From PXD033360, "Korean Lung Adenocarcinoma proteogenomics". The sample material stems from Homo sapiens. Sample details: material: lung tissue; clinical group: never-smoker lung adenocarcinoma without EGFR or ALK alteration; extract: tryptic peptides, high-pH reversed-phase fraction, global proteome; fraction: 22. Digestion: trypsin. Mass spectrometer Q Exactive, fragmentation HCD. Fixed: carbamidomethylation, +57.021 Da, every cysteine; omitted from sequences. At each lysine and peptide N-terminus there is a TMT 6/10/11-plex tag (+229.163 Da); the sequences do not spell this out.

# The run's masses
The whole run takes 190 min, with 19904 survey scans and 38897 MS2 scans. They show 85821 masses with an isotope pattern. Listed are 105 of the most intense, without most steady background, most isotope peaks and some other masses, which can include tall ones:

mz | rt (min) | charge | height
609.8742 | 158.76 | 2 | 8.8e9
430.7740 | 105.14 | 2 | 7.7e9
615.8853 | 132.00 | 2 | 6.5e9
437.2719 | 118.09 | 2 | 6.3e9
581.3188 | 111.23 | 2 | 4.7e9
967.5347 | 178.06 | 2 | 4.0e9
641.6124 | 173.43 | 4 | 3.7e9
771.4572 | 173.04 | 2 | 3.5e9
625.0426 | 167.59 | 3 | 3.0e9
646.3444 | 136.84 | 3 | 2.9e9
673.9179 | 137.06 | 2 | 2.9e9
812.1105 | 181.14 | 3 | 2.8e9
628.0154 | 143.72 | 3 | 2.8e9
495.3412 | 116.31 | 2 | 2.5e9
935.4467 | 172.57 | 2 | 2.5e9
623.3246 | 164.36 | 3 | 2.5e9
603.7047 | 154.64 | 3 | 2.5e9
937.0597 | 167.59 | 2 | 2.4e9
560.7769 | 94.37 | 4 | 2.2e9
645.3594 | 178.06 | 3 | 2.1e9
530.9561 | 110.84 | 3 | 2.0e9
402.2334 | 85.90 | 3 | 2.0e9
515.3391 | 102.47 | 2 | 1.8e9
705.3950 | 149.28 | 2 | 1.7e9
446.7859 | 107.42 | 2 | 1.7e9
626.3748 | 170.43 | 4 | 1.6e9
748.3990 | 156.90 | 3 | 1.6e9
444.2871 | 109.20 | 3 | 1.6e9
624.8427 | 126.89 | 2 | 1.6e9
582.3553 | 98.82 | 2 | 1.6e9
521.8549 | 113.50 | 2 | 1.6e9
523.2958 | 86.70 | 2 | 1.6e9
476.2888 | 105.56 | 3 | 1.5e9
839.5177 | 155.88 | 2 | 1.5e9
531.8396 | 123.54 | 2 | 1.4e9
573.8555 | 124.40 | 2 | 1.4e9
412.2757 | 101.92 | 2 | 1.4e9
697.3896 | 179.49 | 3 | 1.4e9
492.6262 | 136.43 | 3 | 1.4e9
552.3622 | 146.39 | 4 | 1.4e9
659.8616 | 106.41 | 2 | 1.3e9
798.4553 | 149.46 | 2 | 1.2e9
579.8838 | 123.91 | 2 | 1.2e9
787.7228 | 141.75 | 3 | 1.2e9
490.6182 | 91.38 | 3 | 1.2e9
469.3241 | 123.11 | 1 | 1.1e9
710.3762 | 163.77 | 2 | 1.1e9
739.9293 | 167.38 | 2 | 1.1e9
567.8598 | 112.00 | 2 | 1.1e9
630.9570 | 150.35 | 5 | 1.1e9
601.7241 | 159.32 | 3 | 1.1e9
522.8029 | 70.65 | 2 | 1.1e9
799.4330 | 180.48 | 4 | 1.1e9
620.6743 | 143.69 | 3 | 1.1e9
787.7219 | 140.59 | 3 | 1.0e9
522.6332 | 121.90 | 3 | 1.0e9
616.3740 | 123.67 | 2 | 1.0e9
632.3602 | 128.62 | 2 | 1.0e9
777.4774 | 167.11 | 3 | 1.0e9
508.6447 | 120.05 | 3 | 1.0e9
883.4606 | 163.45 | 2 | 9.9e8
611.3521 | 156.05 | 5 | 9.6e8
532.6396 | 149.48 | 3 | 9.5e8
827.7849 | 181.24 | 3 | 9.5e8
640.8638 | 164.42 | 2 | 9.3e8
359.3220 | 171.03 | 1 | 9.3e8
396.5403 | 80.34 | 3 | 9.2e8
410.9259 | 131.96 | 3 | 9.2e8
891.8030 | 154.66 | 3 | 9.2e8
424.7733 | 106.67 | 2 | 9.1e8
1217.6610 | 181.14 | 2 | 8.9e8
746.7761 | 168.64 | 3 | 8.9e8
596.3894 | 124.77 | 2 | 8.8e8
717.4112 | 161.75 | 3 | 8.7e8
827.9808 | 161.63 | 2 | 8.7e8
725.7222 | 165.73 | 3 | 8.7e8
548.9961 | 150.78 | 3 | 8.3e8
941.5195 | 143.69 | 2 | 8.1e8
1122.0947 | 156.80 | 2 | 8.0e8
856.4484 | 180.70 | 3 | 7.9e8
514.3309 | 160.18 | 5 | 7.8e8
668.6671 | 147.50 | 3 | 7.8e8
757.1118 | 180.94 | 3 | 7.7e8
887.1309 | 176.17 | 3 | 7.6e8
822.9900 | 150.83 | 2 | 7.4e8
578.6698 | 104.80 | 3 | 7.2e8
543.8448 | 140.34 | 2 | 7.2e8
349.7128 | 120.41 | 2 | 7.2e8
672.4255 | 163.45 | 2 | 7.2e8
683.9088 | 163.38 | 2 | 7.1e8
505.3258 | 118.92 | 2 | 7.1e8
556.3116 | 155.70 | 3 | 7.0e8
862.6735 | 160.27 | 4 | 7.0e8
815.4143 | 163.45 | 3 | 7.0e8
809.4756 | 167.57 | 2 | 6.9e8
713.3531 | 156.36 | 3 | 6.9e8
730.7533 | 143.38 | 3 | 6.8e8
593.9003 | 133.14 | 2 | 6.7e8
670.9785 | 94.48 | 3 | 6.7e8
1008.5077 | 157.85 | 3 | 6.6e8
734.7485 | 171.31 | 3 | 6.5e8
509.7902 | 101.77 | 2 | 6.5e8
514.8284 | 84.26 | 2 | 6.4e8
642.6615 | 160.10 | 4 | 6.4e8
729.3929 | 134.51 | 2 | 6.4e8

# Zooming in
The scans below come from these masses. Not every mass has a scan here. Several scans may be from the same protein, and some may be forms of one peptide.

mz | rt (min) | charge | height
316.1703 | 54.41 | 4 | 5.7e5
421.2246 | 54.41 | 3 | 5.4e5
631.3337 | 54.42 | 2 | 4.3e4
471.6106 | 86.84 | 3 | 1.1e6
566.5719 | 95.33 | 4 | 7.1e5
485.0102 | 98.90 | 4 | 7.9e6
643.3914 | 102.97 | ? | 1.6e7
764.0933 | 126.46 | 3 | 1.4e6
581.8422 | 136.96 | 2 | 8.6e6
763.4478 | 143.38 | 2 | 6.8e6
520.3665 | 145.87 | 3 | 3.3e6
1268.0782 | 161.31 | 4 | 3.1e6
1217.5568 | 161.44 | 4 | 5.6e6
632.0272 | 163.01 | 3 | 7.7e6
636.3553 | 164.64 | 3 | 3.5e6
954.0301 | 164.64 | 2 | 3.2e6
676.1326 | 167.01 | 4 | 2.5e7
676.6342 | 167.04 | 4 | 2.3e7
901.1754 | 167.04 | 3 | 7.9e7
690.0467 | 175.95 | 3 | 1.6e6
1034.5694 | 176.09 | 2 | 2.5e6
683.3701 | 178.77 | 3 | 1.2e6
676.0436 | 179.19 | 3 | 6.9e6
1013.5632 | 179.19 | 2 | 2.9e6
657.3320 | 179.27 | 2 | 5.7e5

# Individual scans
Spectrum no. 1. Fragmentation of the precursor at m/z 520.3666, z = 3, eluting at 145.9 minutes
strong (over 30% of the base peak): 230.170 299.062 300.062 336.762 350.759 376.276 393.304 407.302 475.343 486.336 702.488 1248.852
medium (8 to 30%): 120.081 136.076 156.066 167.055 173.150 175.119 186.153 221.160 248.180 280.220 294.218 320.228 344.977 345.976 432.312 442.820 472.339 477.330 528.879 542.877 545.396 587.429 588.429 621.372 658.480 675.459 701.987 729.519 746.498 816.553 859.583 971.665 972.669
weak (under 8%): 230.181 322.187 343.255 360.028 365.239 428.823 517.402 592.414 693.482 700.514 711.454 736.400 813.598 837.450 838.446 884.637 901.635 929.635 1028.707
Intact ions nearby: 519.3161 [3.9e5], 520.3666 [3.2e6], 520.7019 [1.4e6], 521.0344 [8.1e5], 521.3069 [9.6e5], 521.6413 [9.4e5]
Fragment ions:
- tag ion, 230.170
- b1++, 294.218
- b2++, 350.759
- y5-NH3++, 365.239
- y1, 376.276
- b3++, 407.302
- b4++, 442.820
- y2, 475.343
- b5-H2O++, 477.330
- b5++, 486.336
- b6++, 542.877
- b1, 587.429
- y3, 588.429
- b7++, 592.414
- y4, 675.459
- b2, 700.514
- y5, 746.498
- b3, 813.598
- y6, 859.583
- b4, 884.637
- b5, 971.665
- y7, 972.669
Peptide call: KLLASLVK
P(correct): 99%
Other possibilities: n/a
Protein: Transcription intermediary factor 1-beta (TRIM28, Q13263)

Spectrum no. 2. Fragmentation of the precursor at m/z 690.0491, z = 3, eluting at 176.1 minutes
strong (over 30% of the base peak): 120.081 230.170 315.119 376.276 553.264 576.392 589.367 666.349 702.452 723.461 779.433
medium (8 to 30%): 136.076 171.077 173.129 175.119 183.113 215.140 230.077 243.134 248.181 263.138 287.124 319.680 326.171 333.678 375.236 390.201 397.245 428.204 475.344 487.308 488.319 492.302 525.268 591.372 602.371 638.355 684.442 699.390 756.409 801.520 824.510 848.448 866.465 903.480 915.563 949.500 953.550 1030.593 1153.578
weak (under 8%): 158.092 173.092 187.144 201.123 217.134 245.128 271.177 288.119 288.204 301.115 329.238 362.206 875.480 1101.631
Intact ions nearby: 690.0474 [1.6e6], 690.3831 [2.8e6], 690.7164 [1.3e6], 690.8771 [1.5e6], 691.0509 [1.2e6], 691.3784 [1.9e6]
Fragment ions:
- Y immonium, 136.076
- y1-NH3, 158.092
- int(TA), 173.092
- int(LS-CO), 173.129
- y1, 175.119
- int(LS-H2O), 183.113
- int(LT-CO), 187.144
- int(LS), 201.123
- int(LT), 215.140
- int(DN), 230.077
- tag ion, 230.170
- y2-NH3, 271.177
- int(TAD), 288.119
- y2, 288.204
- int(ADN), 301.115
- a1, 362.206
- y3, 375.236
- b1, 390.201
- y4, 488.319
- a2, 525.268
- b2, 553.264
- y5, 589.367
- a3, 638.355
- b3, 666.349
- y6-H2O, 684.442
- y6, 702.452
- b4, 779.433
- y7, 801.520
- b5-H2O, 848.448
- b5, 866.465
- y8, 915.563
- b6-H2O, 949.500
- y9, 1030.593
- y10, 1101.631
- b8, 1153.578
Peptide call: CYILSTADNVLTLSLR
P(correct): 99%
Other possibilities: n/a
Protein: Protein RRP5 homolog (PDCD11, Q14690)

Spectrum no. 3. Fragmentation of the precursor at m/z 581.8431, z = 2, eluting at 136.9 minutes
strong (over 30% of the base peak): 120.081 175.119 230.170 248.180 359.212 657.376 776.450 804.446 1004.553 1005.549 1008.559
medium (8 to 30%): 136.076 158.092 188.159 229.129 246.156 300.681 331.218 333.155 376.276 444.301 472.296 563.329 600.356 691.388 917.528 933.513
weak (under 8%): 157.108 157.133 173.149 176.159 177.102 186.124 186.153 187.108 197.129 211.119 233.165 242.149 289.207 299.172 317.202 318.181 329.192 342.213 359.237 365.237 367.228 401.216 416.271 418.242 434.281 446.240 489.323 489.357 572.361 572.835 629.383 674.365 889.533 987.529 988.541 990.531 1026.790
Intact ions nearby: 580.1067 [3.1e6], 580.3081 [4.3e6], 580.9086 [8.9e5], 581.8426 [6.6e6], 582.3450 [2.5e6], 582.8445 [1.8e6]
Fragment ions:
- F immonium, 120.081
- y1-H2O, 157.108
- y1-NH3, 158.092
- y1, 175.119
- y2-NH3, 229.129
- tag ion, 230.170
- int(LQ), 242.149
- y2, 246.156
- int(LQG), 299.172
- int(GFI), 318.181
- a1, 331.218
- int(QGF), 333.155
- y3-NH3, 342.213
- b1, 359.212
- y3, 359.237
- a2, 444.301
- int(LQGF), 446.240
- b2, 472.296
- y5, 563.329
- a3, 572.361
- p-H2O++, 572.835
- b3, 600.356
- a4, 629.383
- b4, 657.376
- y6-NH3, 674.365
- y6, 691.388
- a5, 776.450
- b5, 804.446
- a6, 889.533
- b6, 917.528
Peptide call: ELQGFIAR
P(correct): 99%
Other possibilities: n/a
Protein: Conserved oligomeric Golgi complex subunit 5 (COG5, Q9UP83)

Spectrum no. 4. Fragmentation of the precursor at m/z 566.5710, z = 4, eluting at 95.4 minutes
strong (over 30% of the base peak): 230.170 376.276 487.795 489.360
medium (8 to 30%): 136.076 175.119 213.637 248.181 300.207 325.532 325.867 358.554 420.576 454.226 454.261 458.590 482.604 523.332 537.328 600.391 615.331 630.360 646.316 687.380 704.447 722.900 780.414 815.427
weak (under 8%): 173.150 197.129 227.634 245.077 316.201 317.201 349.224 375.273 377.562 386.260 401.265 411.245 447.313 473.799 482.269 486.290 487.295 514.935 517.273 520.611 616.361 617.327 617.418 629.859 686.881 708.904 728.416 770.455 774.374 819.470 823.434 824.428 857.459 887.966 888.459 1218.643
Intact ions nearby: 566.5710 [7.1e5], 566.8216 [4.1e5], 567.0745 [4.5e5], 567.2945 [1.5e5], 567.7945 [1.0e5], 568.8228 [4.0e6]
Fragment ions:
- Y immonium, 136.076
- b2++, 227.634
- tag ion, 230.170
- b1, 317.201
- b4+++, 325.532
- b5+++, 358.554
- y1, 376.276
- b6+++, 377.562
- b7+++, 420.576
- b2, 454.261
- b8+++, 458.590
- b9+++, 482.269
- b9+++ isotope, 482.604
- b4++, 487.795
- y2, 489.360
- b10+++, 520.611
- b5++, 537.328
- y3-NH3, 600.391
- b3, 617.327
- y3, 617.418
- b7++, 630.360
- b8++, 687.380
- y4, 704.447
- b9++, 722.900
- b10++, 780.414
- y5, 819.470
- b12++, 887.966
Peptide call: SHYKVGENADSQIK
P(correct): 99%
Other possibilities: n/a
Protein: Histone H1.0 (H1-0, P07305)

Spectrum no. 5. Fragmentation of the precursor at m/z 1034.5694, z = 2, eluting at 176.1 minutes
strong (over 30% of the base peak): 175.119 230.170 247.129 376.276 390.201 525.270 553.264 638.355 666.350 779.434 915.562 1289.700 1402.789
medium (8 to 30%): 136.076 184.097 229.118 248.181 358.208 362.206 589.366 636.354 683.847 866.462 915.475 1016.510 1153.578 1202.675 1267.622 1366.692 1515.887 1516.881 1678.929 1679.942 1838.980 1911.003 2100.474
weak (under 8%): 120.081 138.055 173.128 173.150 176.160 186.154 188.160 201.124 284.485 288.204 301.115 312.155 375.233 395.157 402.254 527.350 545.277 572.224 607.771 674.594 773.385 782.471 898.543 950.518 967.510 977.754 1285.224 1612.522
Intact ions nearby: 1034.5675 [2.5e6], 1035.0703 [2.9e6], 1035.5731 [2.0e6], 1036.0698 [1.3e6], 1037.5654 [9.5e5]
The same neutral mass as scan 2, at another charge and at about the same time. Recurring here: scan 2's b4, b5, b8, y1, y2, y3, y5 and y8.
Fragment ions:
- Y immonium, 136.076
- int(LS-CO), 173.128
- y1, 175.119
- int(LS), 201.124
- tag ion, 230.170
- y2, 288.204
- int(ADN), 301.115
- y3-NH3, 358.208
- a1, 362.206
- y3, 375.233
- b1, 390.201
- a2, 525.270
- b2, 553.264
- y5, 589.366
- y12-H2O++, 636.354
- a3, 638.355
- b3, 666.350
- b4, 779.434
- b5, 866.462
- y8-NH3, 898.543
- y8, 915.562
- b6, 967.510
- b8, 1153.578
- y11, 1202.675
- b9, 1267.622
- y12, 1289.700
- b10, 1366.692
- y13, 1402.789
- y14, 1515.887
- y14 isotope, 1516.881
- y15, 1678.929
- y15 isotope, 1679.942
Peptide call: CYILSTADNVLTLSLR
P(correct): 99%
Other possibilities: n/a
Protein: Protein RRP5 homolog (PDCD11, Q14690)

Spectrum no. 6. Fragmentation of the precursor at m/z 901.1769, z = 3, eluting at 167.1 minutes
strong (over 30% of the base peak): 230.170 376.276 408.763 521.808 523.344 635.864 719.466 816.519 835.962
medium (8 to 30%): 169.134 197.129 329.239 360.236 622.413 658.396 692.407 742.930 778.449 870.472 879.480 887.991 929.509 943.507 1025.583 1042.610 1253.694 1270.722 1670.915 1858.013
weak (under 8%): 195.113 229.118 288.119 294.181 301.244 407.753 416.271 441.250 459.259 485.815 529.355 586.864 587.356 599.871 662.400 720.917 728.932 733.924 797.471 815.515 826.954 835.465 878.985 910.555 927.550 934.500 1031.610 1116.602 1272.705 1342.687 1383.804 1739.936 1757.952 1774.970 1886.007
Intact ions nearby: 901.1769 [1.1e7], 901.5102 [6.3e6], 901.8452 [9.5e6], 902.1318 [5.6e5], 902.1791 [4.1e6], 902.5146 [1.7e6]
Fragment ions:
- int(PV-CO), 169.134
- int(PP), 195.113
- int(PV), 197.129
- int(LD), 229.118
- tag ion, 230.170
- int(TAD), 288.119
- int(PPV), 294.181
- a1, 301.244
- b1, 329.239
- y4++, 360.236
- y1, 376.276
- b5++, 407.753
- y5++, 408.763
- b2, 416.271
- int(PPVF), 441.250
- b7++, 521.808
- y2, 523.344
- b3, 529.355
- y3, 622.413
- b9++, 635.864
- b4, 658.396
- b10++, 692.407
- y4, 719.466
- b11-H2O++, 733.924
- b11++, 742.930
- b12++, 778.449
- b5-NH3, 797.471
- y5, 816.519
- b13-H2O++, 826.954
- b13++, 835.962
- b14-H2O++, 870.472
- b14++, 879.480
- b6-NH3, 910.555
- y6-NH3, 927.550
- b15-H2O++, 934.500
- b15++, 943.507
- b7-NH3, 1025.583
- y7, 1031.610
- b7, 1042.610
- b9-NH3, 1253.694
- b9, 1270.722
- b10, 1383.804
- b13, 1670.915
- b14-H2O, 1739.936
- b14, 1757.952
- a15, 1858.013
- b15, 1886.007
Peptide call: VSLERLDLDLTADSQPPVFK
P(correct): 99%
Other possibilities: n/a
Protein: Transcription intermediary factor 1-beta (TRIM28, Q13263)

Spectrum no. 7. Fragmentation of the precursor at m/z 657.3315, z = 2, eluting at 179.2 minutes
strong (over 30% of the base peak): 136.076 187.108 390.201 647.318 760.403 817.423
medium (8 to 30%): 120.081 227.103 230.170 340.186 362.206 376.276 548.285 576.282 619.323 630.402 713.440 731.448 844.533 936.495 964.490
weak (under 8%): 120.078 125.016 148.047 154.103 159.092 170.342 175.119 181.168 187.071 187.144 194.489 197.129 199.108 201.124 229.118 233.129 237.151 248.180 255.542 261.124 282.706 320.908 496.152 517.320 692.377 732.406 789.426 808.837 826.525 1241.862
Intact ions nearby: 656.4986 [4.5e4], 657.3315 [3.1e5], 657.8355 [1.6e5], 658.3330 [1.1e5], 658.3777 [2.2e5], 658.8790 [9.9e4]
Fragment ions:
- F immonium, 120.081
- Y immonium, 136.076
- W immonium, 159.092
- y2, 187.108
- tag ion, 230.170
- int(YP-CO), 233.129
- int(YP), 261.124
- a1, 362.206
- b1, 390.201
- a2, 548.285
- b2, 576.282
- a3, 619.323
- b3, 647.318
- a4, 732.406
- b4, 760.403
- a5, 789.426
- b5, 817.423
- a6, 936.495
- b6, 964.490
Peptide call: CWALGFYPA
P(correct): 99%
Other possibilities: n/a
Protein: HLA class I histocompatibility antigen, C alpha chain (HLA-C, P10321) (or a close relative)

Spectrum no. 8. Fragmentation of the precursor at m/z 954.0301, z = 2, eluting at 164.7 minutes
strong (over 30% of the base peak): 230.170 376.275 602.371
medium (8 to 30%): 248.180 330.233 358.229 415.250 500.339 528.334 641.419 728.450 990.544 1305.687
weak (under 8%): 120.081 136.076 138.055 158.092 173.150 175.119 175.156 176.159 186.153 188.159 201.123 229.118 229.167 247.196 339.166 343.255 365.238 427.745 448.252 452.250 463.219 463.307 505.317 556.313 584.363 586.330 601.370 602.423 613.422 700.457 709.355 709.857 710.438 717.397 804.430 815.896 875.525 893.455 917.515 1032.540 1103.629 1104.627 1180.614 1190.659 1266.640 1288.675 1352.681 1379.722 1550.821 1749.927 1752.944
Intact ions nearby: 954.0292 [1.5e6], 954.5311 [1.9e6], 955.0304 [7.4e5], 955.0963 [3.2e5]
Fragment ions:
- F immonium, 120.081
- int(LS), 201.123
- int(DL), 229.118
- tag ion, 230.170
- a1, 330.233
- b1, 358.229
- y1, 376.275
- b2, 415.250
- int(LSFD), 463.219
- a3, 500.339
- y2, 505.317
- b3, 528.334
- y3-H2O, 584.363
- y3, 602.371
- a4, 613.422
- b4, 641.419
- a5, 700.457
- b5-H2O, 710.438
- y4, 717.397
- b5, 728.450
- y5, 804.430
- b6, 875.525
- y6, 917.515
- b7, 990.544
- y7, 1032.540
- b8, 1103.629
- b8 isotope, 1104.627
- b9, 1190.659
- y9, 1266.640
- b10, 1305.687
- y10, 1379.722
Peptide call: QGILSFDLSDPEK
P(correct): 99%
Other possibilities: n/a
Protein: Trafficking protein particle complex subunit 11 (TRAPPC11, Q7Z392)

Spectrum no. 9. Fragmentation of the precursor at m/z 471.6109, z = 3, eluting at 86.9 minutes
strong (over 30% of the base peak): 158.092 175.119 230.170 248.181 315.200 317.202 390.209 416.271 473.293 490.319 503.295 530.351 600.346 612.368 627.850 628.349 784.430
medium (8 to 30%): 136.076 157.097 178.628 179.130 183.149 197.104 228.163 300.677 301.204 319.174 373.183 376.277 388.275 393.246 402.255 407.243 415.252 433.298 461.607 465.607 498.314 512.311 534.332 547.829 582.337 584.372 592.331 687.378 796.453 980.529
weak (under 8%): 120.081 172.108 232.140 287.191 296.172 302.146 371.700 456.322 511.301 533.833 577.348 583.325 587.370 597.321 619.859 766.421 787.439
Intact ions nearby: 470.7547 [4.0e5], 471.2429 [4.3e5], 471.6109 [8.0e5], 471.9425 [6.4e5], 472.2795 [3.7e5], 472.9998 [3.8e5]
Fragment ions:
- int(VG), 157.097
- y1-NH3, 158.092
- y1, 175.119
- tag ion, 230.170
- y2, 232.140
- y6++, 300.677
- y3-NH3, 302.146
- b4++, 315.200
- b1, 317.202
- y3, 319.174
- y4-NH3, 373.183
- a2, 388.275
- y4, 390.209
- b6++, 407.243
- b2, 416.271
- p-H2O+++, 465.607
- b3, 473.293
- y5, 503.295
- b8++, 512.311
- b9++, 547.829
- y6-H2O, 582.337
- y6-NH3, 583.325
- y6, 600.346
- b4-NH3, 612.368
- b11++, 619.859
- y7, 687.378
- y8-H2O, 766.421
- y8, 784.430
- b6-NH3, 796.453
- y10-NH3, 980.529
Peptide call: SVGRPSPLASGR
P(correct): 99%
Other possibilities: n/a
Protein: USP6 N-terminal-like protein (USP6NL, Q92738)

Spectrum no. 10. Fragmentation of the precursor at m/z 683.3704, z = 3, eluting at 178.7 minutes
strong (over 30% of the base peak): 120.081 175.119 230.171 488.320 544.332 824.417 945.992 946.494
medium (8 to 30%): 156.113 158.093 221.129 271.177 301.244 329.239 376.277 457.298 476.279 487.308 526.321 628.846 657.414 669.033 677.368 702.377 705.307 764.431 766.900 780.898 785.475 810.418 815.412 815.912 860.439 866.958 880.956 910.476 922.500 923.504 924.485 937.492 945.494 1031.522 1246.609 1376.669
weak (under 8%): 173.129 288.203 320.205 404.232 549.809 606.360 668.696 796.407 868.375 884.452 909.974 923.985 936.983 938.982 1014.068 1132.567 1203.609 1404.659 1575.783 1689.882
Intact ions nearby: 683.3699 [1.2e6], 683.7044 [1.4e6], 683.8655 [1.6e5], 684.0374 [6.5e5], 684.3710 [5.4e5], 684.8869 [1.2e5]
Fragment ions: no assignments
Peptide call: unidentified

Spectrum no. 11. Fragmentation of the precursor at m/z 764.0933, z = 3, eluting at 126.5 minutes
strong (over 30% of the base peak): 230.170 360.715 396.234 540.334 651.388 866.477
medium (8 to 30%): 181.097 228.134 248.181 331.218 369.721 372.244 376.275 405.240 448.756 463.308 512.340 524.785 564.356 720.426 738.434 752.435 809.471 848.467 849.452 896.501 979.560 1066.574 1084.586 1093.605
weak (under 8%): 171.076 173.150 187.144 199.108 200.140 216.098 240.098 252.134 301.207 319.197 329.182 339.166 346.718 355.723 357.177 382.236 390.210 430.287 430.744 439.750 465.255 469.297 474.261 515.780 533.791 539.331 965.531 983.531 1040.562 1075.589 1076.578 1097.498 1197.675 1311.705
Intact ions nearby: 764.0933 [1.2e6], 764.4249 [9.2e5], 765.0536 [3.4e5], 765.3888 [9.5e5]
Fragment ions:
- int(PT-H2O), 181.097
- int(PT), 199.108
- int(IN-CO), 200.140
- int(NT), 216.098
- int(IN), 228.134
- tag ion, 230.170
- b1, 301.207
- int(TIN), 329.182
- int(PTAS), 357.177
- b2, 372.244
- y1, 376.275
- y2, 463.308
- b3, 469.297
- a4, 512.340
- b4, 540.334
- y3, 564.356
- y4, 651.388
- b6-H2O, 720.426
- b6, 738.434
- y5, 752.435
- b7, 809.471
- y6-H2O, 848.467
- y6-NH3, 849.452
- y6, 866.477
- b8, 896.501
- b9-H2O, 965.531
- y7, 979.560
- b9, 983.531
- b10-H2O, 1066.574
- y8-H2O, 1075.589
- y8-NH3, 1076.578
- b10, 1084.586
- y8, 1093.605
- b11, 1197.675
- b12, 1311.705
Peptide call: AAPAPTASSTININTSTSK
P(correct): 99%
Other possibilities: n/a
Protein: CDK2-associated and cullin domain-containing protein 1 (CACUL1, Q86Y37)

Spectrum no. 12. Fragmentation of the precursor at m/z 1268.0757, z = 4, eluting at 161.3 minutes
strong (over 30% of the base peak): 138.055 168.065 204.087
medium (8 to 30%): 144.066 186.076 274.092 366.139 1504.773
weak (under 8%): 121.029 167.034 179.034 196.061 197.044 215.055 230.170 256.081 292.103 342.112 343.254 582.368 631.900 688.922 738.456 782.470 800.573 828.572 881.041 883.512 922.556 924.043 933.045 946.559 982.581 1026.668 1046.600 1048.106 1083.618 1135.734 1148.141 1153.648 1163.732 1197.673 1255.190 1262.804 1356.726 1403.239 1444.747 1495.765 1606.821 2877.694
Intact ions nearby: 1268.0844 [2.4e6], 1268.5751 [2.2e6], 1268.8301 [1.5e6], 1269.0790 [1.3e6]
Fragment ions:
- ox HexNAc fragment, 138.055
- ox HexNAc fragment, 144.066
- ox HexNAc-2H2O, 168.065
- ox HexNAc-H2O, 186.076
- ox HexNAc, 204.087
- tag ion, 230.170
- y2, 342.112
- b1, 343.254
- ox HexHexNAc, 366.139
- b7++, 582.368
- b8++, 631.900
- b9++, 688.922
- b10++, 738.456
- a4, 800.573
- b4, 828.572
- b13++, 881.041
- b14++, 946.559
- b6, 1026.668
- b16++, 1046.600
- a7, 1135.734
- b18++, 1153.648
- b7, 1163.732
- b8, 1262.804
- Y0++, 1403.239
- Y1++, 1504.773
Peptide call: LAGKPTHVNVSVVMAEVDGTCY plus an N-glycan near 2264 Da; its composition is open
P(correct): 90%
Other possibilities: n/a
Protein: Isoform 1 of Immunoglobulin heavy constant alpha 1 (IGHA1, P01876-1)

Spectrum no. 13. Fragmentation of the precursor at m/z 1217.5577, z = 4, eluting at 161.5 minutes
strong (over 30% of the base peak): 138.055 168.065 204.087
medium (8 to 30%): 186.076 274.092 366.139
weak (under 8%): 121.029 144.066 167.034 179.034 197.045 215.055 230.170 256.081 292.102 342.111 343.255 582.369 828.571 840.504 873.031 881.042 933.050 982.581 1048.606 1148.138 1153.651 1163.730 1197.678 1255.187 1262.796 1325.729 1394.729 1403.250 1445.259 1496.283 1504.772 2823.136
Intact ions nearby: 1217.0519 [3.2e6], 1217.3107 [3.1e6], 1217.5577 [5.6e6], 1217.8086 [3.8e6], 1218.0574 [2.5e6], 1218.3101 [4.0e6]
Fragment ions:
- ox HexNAc fragment, 138.055
- ox HexNAc fragment, 144.066
- ox HexNAc-2H2O, 168.065
- ox HexNAc-H2O, 186.076
- ox HexNAc, 204.087
- tag ion, 230.170
- y2, 342.111
- b1, 343.255
- ox HexHexNAc, 366.139
- b7++, 582.369
- b4, 828.571
- b13++, 881.042
- b18++, 1153.651
- b7, 1163.730
- b8, 1262.796
- Y0++, 1403.250
- Y1++, 1504.772
Peptide call: LAGKPTHVNVSVVMAEVDGTCY plus an N-glycan near 2061 Da; its composition is open, taking the precursor as the M+1 isotope peak
P(correct): 90%
Other possibilities: n/a
Protein: Isoform 1 of Immunoglobulin heavy constant alpha 1 (IGHA1, P01876-1)

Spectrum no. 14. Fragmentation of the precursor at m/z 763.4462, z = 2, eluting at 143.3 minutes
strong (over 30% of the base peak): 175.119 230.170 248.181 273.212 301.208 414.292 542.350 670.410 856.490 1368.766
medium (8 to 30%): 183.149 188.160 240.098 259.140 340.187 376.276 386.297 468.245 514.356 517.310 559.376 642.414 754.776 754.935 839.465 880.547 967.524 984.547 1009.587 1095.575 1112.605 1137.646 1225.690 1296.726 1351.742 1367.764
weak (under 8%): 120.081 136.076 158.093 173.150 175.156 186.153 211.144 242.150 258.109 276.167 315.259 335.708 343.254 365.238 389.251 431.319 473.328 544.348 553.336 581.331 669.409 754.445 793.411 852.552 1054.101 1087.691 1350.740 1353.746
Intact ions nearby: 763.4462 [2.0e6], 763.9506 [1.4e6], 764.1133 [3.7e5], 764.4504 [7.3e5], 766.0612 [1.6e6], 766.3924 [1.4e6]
Fragment ions:
- y1-NH3, 158.093
- y1, 175.119
- int(PL-CO), 183.149
- int(PL), 211.144
- tag ion, 230.170
- int(EQ-H2O), 240.098
- int(LQ), 242.150
- int(EQ), 258.109
- y2-NH3, 259.140
- a1, 273.212
- y2, 276.167
- b1, 301.208
- int(PLE), 340.187
- a2, 386.297
- y3, 389.251
- b2, 414.292
- int(QPLE), 468.245
- a3, 514.356
- y4, 517.310
- b3, 542.350
- int(PLEQL), 581.331
- a4, 642.414
- b4, 670.410
- p-H2O++, 754.445
- p-NH3++, 754.935
- y7-NH3, 839.465
- a6, 852.552
- y7, 856.490
- b6, 880.547
- y8-NH3, 967.524
- y8, 984.547
- b7, 1009.587
- y9-NH3, 1095.575
- y9, 1112.605
- b8, 1137.646
- y10, 1225.690
Peptide call: ALQQPLEQLTR
P(correct): 99%
Other possibilities: n/a
Protein: Rho guanine nucleotide exchange factor 40 (ARHGEF40, Q8TER5)

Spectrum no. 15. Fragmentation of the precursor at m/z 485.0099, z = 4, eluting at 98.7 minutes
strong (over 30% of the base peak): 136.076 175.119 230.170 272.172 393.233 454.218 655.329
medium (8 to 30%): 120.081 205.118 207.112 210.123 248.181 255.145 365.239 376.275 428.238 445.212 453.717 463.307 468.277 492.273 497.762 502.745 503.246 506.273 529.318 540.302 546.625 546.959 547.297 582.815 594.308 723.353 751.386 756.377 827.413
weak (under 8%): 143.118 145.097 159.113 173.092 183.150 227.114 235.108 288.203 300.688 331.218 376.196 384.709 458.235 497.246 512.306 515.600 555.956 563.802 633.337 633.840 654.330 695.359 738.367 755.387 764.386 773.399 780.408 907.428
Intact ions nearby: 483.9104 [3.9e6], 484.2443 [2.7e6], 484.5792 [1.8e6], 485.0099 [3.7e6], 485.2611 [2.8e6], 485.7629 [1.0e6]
Fragment ions:
- F immonium, 120.081
- Y immonium, 136.076
- int(TA-CO), 145.097
- int(TA), 173.092
- y1, 175.119
- tag ion, 230.170
- y2-NH3, 255.145
- y2, 272.172
- a1, 365.239
- y7-NH3++, 376.196
- y7++, 384.709
- b1, 393.233
- y12+++, 428.238
- y4, 458.235
- int(PGRGE), 497.246
- y9-NH3++, 497.762
- y9++, 506.273
- a2, 512.306
- y14+++, 515.600
- b2, 540.302
- y10-NH3++, 547.297
- b13+++, 555.956
- y11-NH3++, 582.815
- y12-NH3++, 633.337
- b9++, 633.840
- y6-NH3, 654.330
- b3, 655.329
- b4-H2O, 738.367
- y7-NH3, 751.386
- b4, 756.377
- y14-NH3++, 764.386
- b5, 827.413
Peptide call: YFDTAVSRPGRGEPR
P(correct): 99%
Other possibilities: n/a
Protein: HLA class I histocompatibility antigen, C alpha chain (HLA-C, P10321)

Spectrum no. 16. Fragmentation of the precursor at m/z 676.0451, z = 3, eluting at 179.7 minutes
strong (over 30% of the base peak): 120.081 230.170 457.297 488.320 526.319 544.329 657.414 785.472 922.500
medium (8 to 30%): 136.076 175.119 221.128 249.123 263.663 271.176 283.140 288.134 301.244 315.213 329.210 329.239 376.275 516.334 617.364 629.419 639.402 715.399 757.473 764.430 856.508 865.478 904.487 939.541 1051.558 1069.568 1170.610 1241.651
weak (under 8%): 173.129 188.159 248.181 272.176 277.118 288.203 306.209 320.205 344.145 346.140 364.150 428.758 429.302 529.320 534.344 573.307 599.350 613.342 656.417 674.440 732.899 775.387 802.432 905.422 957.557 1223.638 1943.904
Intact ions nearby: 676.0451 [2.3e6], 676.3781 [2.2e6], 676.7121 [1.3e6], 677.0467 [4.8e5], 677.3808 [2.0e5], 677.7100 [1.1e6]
Fragment ions:
- F immonium, 120.081
- y1, 175.119
- int(TF-CO), 221.128
- tag ion, 230.170
- int(TF), 249.123
- y2-NH3, 271.176
- int(FE), 277.118
- y2, 288.203
- a1, 301.244
- b1, 329.239
- int(FES-H2O), 346.140
- int(FES), 364.150
- a2, 429.302
- b2, 457.297
- y4, 488.320
- a3, 516.334
- b3-H2O, 526.319
- b3, 544.329
- y5-H2O, 599.350
- y5, 617.364
- a4, 629.419
- b4-H2O, 639.402
- b4, 657.414
- y13-H2O++, 732.899
- a5, 757.473
- y6, 764.430
- b5, 785.472
- b6, 856.508
- y7, 865.478
- y8-H2O, 904.487
- y8, 922.500
- b7-H2O, 939.541
- b7, 957.557
- y9-H2O, 1051.558
- y9, 1069.568
- y10, 1170.610
- y11-H2O, 1223.638
- y11, 1241.651
Peptide call: VQSLQATFGTFESILR
P(correct): 99%
Other possibilities: n/a
Protein: Cytoskeleton-associated protein 4 (CKAP4, Q07065)

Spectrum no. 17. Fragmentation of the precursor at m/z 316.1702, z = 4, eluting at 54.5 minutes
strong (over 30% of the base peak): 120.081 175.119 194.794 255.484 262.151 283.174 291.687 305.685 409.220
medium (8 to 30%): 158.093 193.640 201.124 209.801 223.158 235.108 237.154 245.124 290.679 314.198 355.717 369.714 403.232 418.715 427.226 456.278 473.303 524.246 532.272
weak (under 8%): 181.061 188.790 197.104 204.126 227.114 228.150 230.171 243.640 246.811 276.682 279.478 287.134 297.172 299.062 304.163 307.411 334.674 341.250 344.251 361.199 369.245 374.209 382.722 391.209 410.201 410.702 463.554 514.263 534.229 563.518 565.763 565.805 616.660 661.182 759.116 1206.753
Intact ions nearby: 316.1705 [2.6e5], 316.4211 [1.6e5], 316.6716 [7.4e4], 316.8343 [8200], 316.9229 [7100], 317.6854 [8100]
Fragment ions:
- F immonium, 120.081
- y1-NH3, 158.093
- y1, 175.119
- b1++, 193.640
- b3+++, 204.126
- b2-H2O++, 228.150
- tag ion, 230.171
- int(FS), 235.108
- b2++, 237.154
- y2-NH3, 245.124
- b4+++, 246.811
- y2, 262.151
- b3-NH3++, 297.172
- b3++, 305.685
- b4-NH3++, 361.199
- b4++, 369.714
- y3-H2O, 391.209
- y3, 409.220
- b5-NH3++, 418.715
- b5++, 427.226
- b2-NH3, 456.278
- b2, 473.303
- y4, 524.246
Peptide call: RSHQDFSR
P(correct): 99%
Other possibilities: n/a
Protein: Cytoskeleton-associated protein 4 (CKAP4, Q07065)

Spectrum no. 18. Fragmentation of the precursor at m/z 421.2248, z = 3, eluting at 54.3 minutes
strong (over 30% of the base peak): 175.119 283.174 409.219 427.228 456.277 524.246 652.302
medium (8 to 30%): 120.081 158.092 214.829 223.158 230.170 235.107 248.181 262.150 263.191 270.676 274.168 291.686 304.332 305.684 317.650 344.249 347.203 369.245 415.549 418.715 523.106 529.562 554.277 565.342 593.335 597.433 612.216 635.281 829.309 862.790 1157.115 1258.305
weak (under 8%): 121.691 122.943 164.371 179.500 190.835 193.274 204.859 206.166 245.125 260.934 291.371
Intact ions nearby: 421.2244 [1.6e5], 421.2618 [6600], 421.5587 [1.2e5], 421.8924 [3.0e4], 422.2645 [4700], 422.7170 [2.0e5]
Same neutral mass as scan 17, at another charge and at about the same time. Shared peaks include that scan's b3++, b5++, y1, y2, y3 and y4.
Fragment ions:
- F immonium, 120.081
- y1-NH3, 158.092
- y1, 175.119
- tag ion, 230.170
- int(FS), 235.107
- y2-NH3, 245.125
- y2, 262.150
- b3++, 305.684
- y5-H2O++, 317.650
- y3, 409.219
- p-NH3+++, 415.549
- b5-NH3++, 418.715
- b5++, 427.228
- b2-NH3, 456.277
- y4, 524.246
- b3-NH3, 593.335
- y5-NH3, 635.281
- y5, 652.302
Peptide call: RSHQDFSR
P(correct): 99%
Other possibilities: n/a
Protein: Cytoskeleton-associated protein 4 (CKAP4, Q07065)

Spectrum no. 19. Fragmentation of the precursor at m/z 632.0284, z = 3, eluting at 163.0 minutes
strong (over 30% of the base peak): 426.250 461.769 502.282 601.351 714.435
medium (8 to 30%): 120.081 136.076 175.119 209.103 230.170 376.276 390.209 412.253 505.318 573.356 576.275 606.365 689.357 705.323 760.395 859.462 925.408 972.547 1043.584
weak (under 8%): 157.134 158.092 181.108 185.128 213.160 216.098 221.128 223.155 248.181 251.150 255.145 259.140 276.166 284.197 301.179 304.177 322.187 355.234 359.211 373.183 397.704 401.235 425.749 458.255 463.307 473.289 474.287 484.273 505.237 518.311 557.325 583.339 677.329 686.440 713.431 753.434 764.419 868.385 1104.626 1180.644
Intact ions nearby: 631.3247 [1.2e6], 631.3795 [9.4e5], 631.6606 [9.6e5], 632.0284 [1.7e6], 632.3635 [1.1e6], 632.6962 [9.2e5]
Fragment ions:
- int(AL-CO), 157.134
- y1-NH3, 158.092
- y1, 175.119
- int(HA-CO), 181.108
- int(AL), 185.128
- int(HA), 209.103
- int(VL), 213.160
- int(NT), 216.098
- int(LH-CO), 223.155
- tag ion, 230.170
- int(LH), 251.150
- y2-NH3, 259.140
- y2, 276.166
- int(ALV), 284.197
- int(LHA), 322.187
- int(ALVA), 355.234
- y3-NH3, 373.183
- y3, 390.209
- b2, 401.235
- b6++, 426.250
- b7++, 461.769
- a3, 474.287
- b3-H2O, 484.273
- b3, 502.282
- y4, 505.237
- b8++, 518.311
- a4, 573.356
- y5, 576.275
- b4-H2O, 583.339
- b4, 601.351
- a5, 686.440
- y6, 689.357
- b5, 714.435
- y7, 760.395
- y8, 859.462
- y9, 972.547
- y10, 1043.584
- y11, 1180.644
Peptide call: GNTVLHALVAIADNTR
P(correct): 99%
Other possibilities: n/a
Protein: Transient receptor potential cation channel subfamily V member 4 (TRPV4, Q9HBA0)
Likely co-fragmented peptide: WCEYGLTFTEK (3+, m/z 631.33): y1 376.276, y2 505.318, y3 606.365, b3 705.323, y4 753.434, b4 868.385, b5 925.408

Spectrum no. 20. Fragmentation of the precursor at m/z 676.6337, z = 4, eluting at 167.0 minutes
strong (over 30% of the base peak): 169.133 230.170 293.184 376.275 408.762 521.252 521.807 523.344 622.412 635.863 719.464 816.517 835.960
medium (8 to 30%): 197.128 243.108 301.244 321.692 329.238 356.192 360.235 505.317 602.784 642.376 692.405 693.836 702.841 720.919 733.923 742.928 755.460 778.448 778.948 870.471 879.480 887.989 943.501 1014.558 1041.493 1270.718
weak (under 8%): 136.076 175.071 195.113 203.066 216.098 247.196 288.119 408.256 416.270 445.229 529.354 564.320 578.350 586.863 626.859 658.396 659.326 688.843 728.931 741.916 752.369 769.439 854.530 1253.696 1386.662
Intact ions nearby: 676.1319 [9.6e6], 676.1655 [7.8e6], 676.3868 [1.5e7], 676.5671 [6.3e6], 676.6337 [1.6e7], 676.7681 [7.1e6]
Fragment ions:
- int(PV-CO), 169.133
- int(DS-CO), 175.071
- int(PP), 195.113
- int(PV), 197.128
- int(DS), 203.066
- int(SQ), 216.098
- tag ion, 230.170
- int(TAD), 288.119
- a1, 301.244
- b1, 329.238
- y4++, 360.235
- y1, 376.275
- y5++, 408.762
- b2, 416.270
- b7++, 521.807
- y2, 523.344
- b3, 529.354
- b8++, 578.350
- y3, 622.412
- b9-H2O++, 626.859
- b9++, 635.863
- b4, 658.396
- b10++, 692.405
- y4, 719.464
- b11-H2O++, 733.923
- b11++, 742.928
- b12-H2O++, 769.439
- b12++, 778.448
- b12++ isotope, 778.948
- y5, 816.517
- b13++, 835.960
- b14-H2O++, 870.471
- b14++, 879.480
- b15++, 943.501
- b9-NH3, 1253.696
- b9, 1270.718
Peptide call: VSLERLDLDLTADSQPPVFK with an M+2 precursor
P(correct): 95%
Other possibilities: n/a
Protein: Transcription intermediary factor 1-beta (TRIM28, Q13263)

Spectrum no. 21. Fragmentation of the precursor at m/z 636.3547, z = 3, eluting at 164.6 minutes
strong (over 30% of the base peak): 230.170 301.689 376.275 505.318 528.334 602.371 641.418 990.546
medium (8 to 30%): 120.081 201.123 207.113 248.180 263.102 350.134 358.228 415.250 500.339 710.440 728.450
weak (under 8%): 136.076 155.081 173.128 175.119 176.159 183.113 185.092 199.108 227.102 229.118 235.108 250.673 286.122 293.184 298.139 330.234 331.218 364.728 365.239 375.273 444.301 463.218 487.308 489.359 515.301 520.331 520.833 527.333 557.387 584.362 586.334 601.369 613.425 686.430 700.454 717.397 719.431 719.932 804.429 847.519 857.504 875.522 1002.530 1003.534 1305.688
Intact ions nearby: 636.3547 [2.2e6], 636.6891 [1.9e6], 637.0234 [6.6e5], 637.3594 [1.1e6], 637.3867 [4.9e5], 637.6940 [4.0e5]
The same neutral mass as scan 8, in a different charge state and at about the same time. The peaks in common include scan 8's b6, b7, b10, y1, y2, y3, y4 and y5.
Fragment ions:
- F immonium, 120.081
- int(LS-CO), 173.128
- int(LS-H2O), 183.113
- int(PE-CO), 199.108
- int(LS), 201.123
- int(SF-CO), 207.113
- int(PE), 227.102
- int(DL), 229.118
- tag ion, 230.170
- int(SF), 235.108
- int(FD), 263.102
- y3++, 301.689
- a1, 330.234
- int(SFD), 350.134
- b1, 358.228
- y1, 376.275
- b2, 415.250
- int(LSFD), 463.218
- y2-H2O, 487.308
- a3, 500.339
- y2, 505.318
- b3, 528.334
- y3-H2O, 584.362
- y3, 602.371
- a4, 613.425
- b4, 641.418
- a5, 700.454
- b5-H2O, 710.440
- y4, 717.397
- b5, 728.450
- y5, 804.429
- a6, 847.519
- b6-H2O, 857.504
- b6, 875.522
- b7, 990.546
- b10, 1305.688
Peptide call: QGILSFDLSDPEK
P(correct): 99%
Other possibilities: n/a
Protein: Trafficking protein particle complex subunit 11 (TRAPPC11, Q7Z392)

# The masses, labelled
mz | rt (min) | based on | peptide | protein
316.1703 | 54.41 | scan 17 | RSHQDFSR | CKAP4
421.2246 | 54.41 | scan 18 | RSHQDFSR | CKAP4
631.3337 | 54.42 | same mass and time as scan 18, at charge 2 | RSHQDFSR | CKAP4
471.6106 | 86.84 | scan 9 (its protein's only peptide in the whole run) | SVGRPSPLASGR | USP6NL (rests on one peptide)
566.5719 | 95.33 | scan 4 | SHYKVGENADSQIK | H1-0
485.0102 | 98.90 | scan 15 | YFDTAVSRPGRGEPR | HLA-C
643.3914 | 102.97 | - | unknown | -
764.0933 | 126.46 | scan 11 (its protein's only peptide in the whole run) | AAPAPTASSTININTSTSK | CACUL1 (rests on one peptide)
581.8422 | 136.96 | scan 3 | ELQGFIAR | COG5
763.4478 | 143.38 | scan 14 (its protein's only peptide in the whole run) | ALQQPLEQLTR | ARHGEF40 (rests on one peptide)
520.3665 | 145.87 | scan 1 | KLLASLVK | TRIM28
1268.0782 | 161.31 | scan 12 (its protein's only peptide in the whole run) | LAGKPTHVNVSVVMAEVDGTCY plus an N-glycan near 2264 Da; its composition is open | IGHA1 (rests on one peptide)
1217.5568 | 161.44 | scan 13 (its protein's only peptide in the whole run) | LAGKPTHVNVSVVMAEVDGTCY with an N-glycan of about 2061 Da, composition not settled, taking the precursor as the M+1 isotope peak | IGHA1 (rests on one peptide)
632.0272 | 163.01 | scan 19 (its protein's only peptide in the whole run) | GNTVLHALVAIADNTR | TRPV4 (rests on one peptide)
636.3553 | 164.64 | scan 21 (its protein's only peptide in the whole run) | QGILSFDLSDPEK | TRAPPC11 (rests on one peptide)
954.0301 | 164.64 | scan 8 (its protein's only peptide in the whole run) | QGILSFDLSDPEK | TRAPPC11 (rests on one peptide)
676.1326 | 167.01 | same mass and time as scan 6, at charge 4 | VSLERLDLDLTADSQPPVFK | TRIM28
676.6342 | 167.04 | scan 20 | VSLERLDLDLTADSQPPVFK with an M+2 precursor | TRIM28
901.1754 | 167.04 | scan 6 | VSLERLDLDLTADSQPPVFK | TRIM28
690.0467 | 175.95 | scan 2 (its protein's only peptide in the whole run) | CYILSTADNVLTLSLR | PDCD11 (rests on one peptide)
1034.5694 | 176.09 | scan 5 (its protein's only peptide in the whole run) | CYILSTADNVLTLSLR | PDCD11 (rests on one peptide)
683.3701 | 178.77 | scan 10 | unknown | -
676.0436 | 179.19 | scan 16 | VQSLQATFGTFESILR | CKAP4
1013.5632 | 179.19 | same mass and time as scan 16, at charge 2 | VQSLQATFGTFESILR | CKAP4
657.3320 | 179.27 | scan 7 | CWALGFYPA | HLA-C (or a close relative)

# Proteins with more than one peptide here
- Scans 1, 6 and 20: 2 peptides of Transcription intermediary factor 1-beta (TRIM28, Q13263). These scans cover residues 254-261 and 488-507 of its 835 residues.
- Scans 7 and 15: 2 peptides of HLA class I histocompatibility antigen, C alpha chain (HLA-C, P10321). These scans cover residues 31-45 and 227-235 of its 366 residues. 1 of the peptides could also come from a close relative.
- Scans 16, 17 and 18: 2 peptides of Cytoskeleton-associated protein 4 (CKAP4, Q07065). These scans cover residues 139-146 and 162-177 of its 602 residues.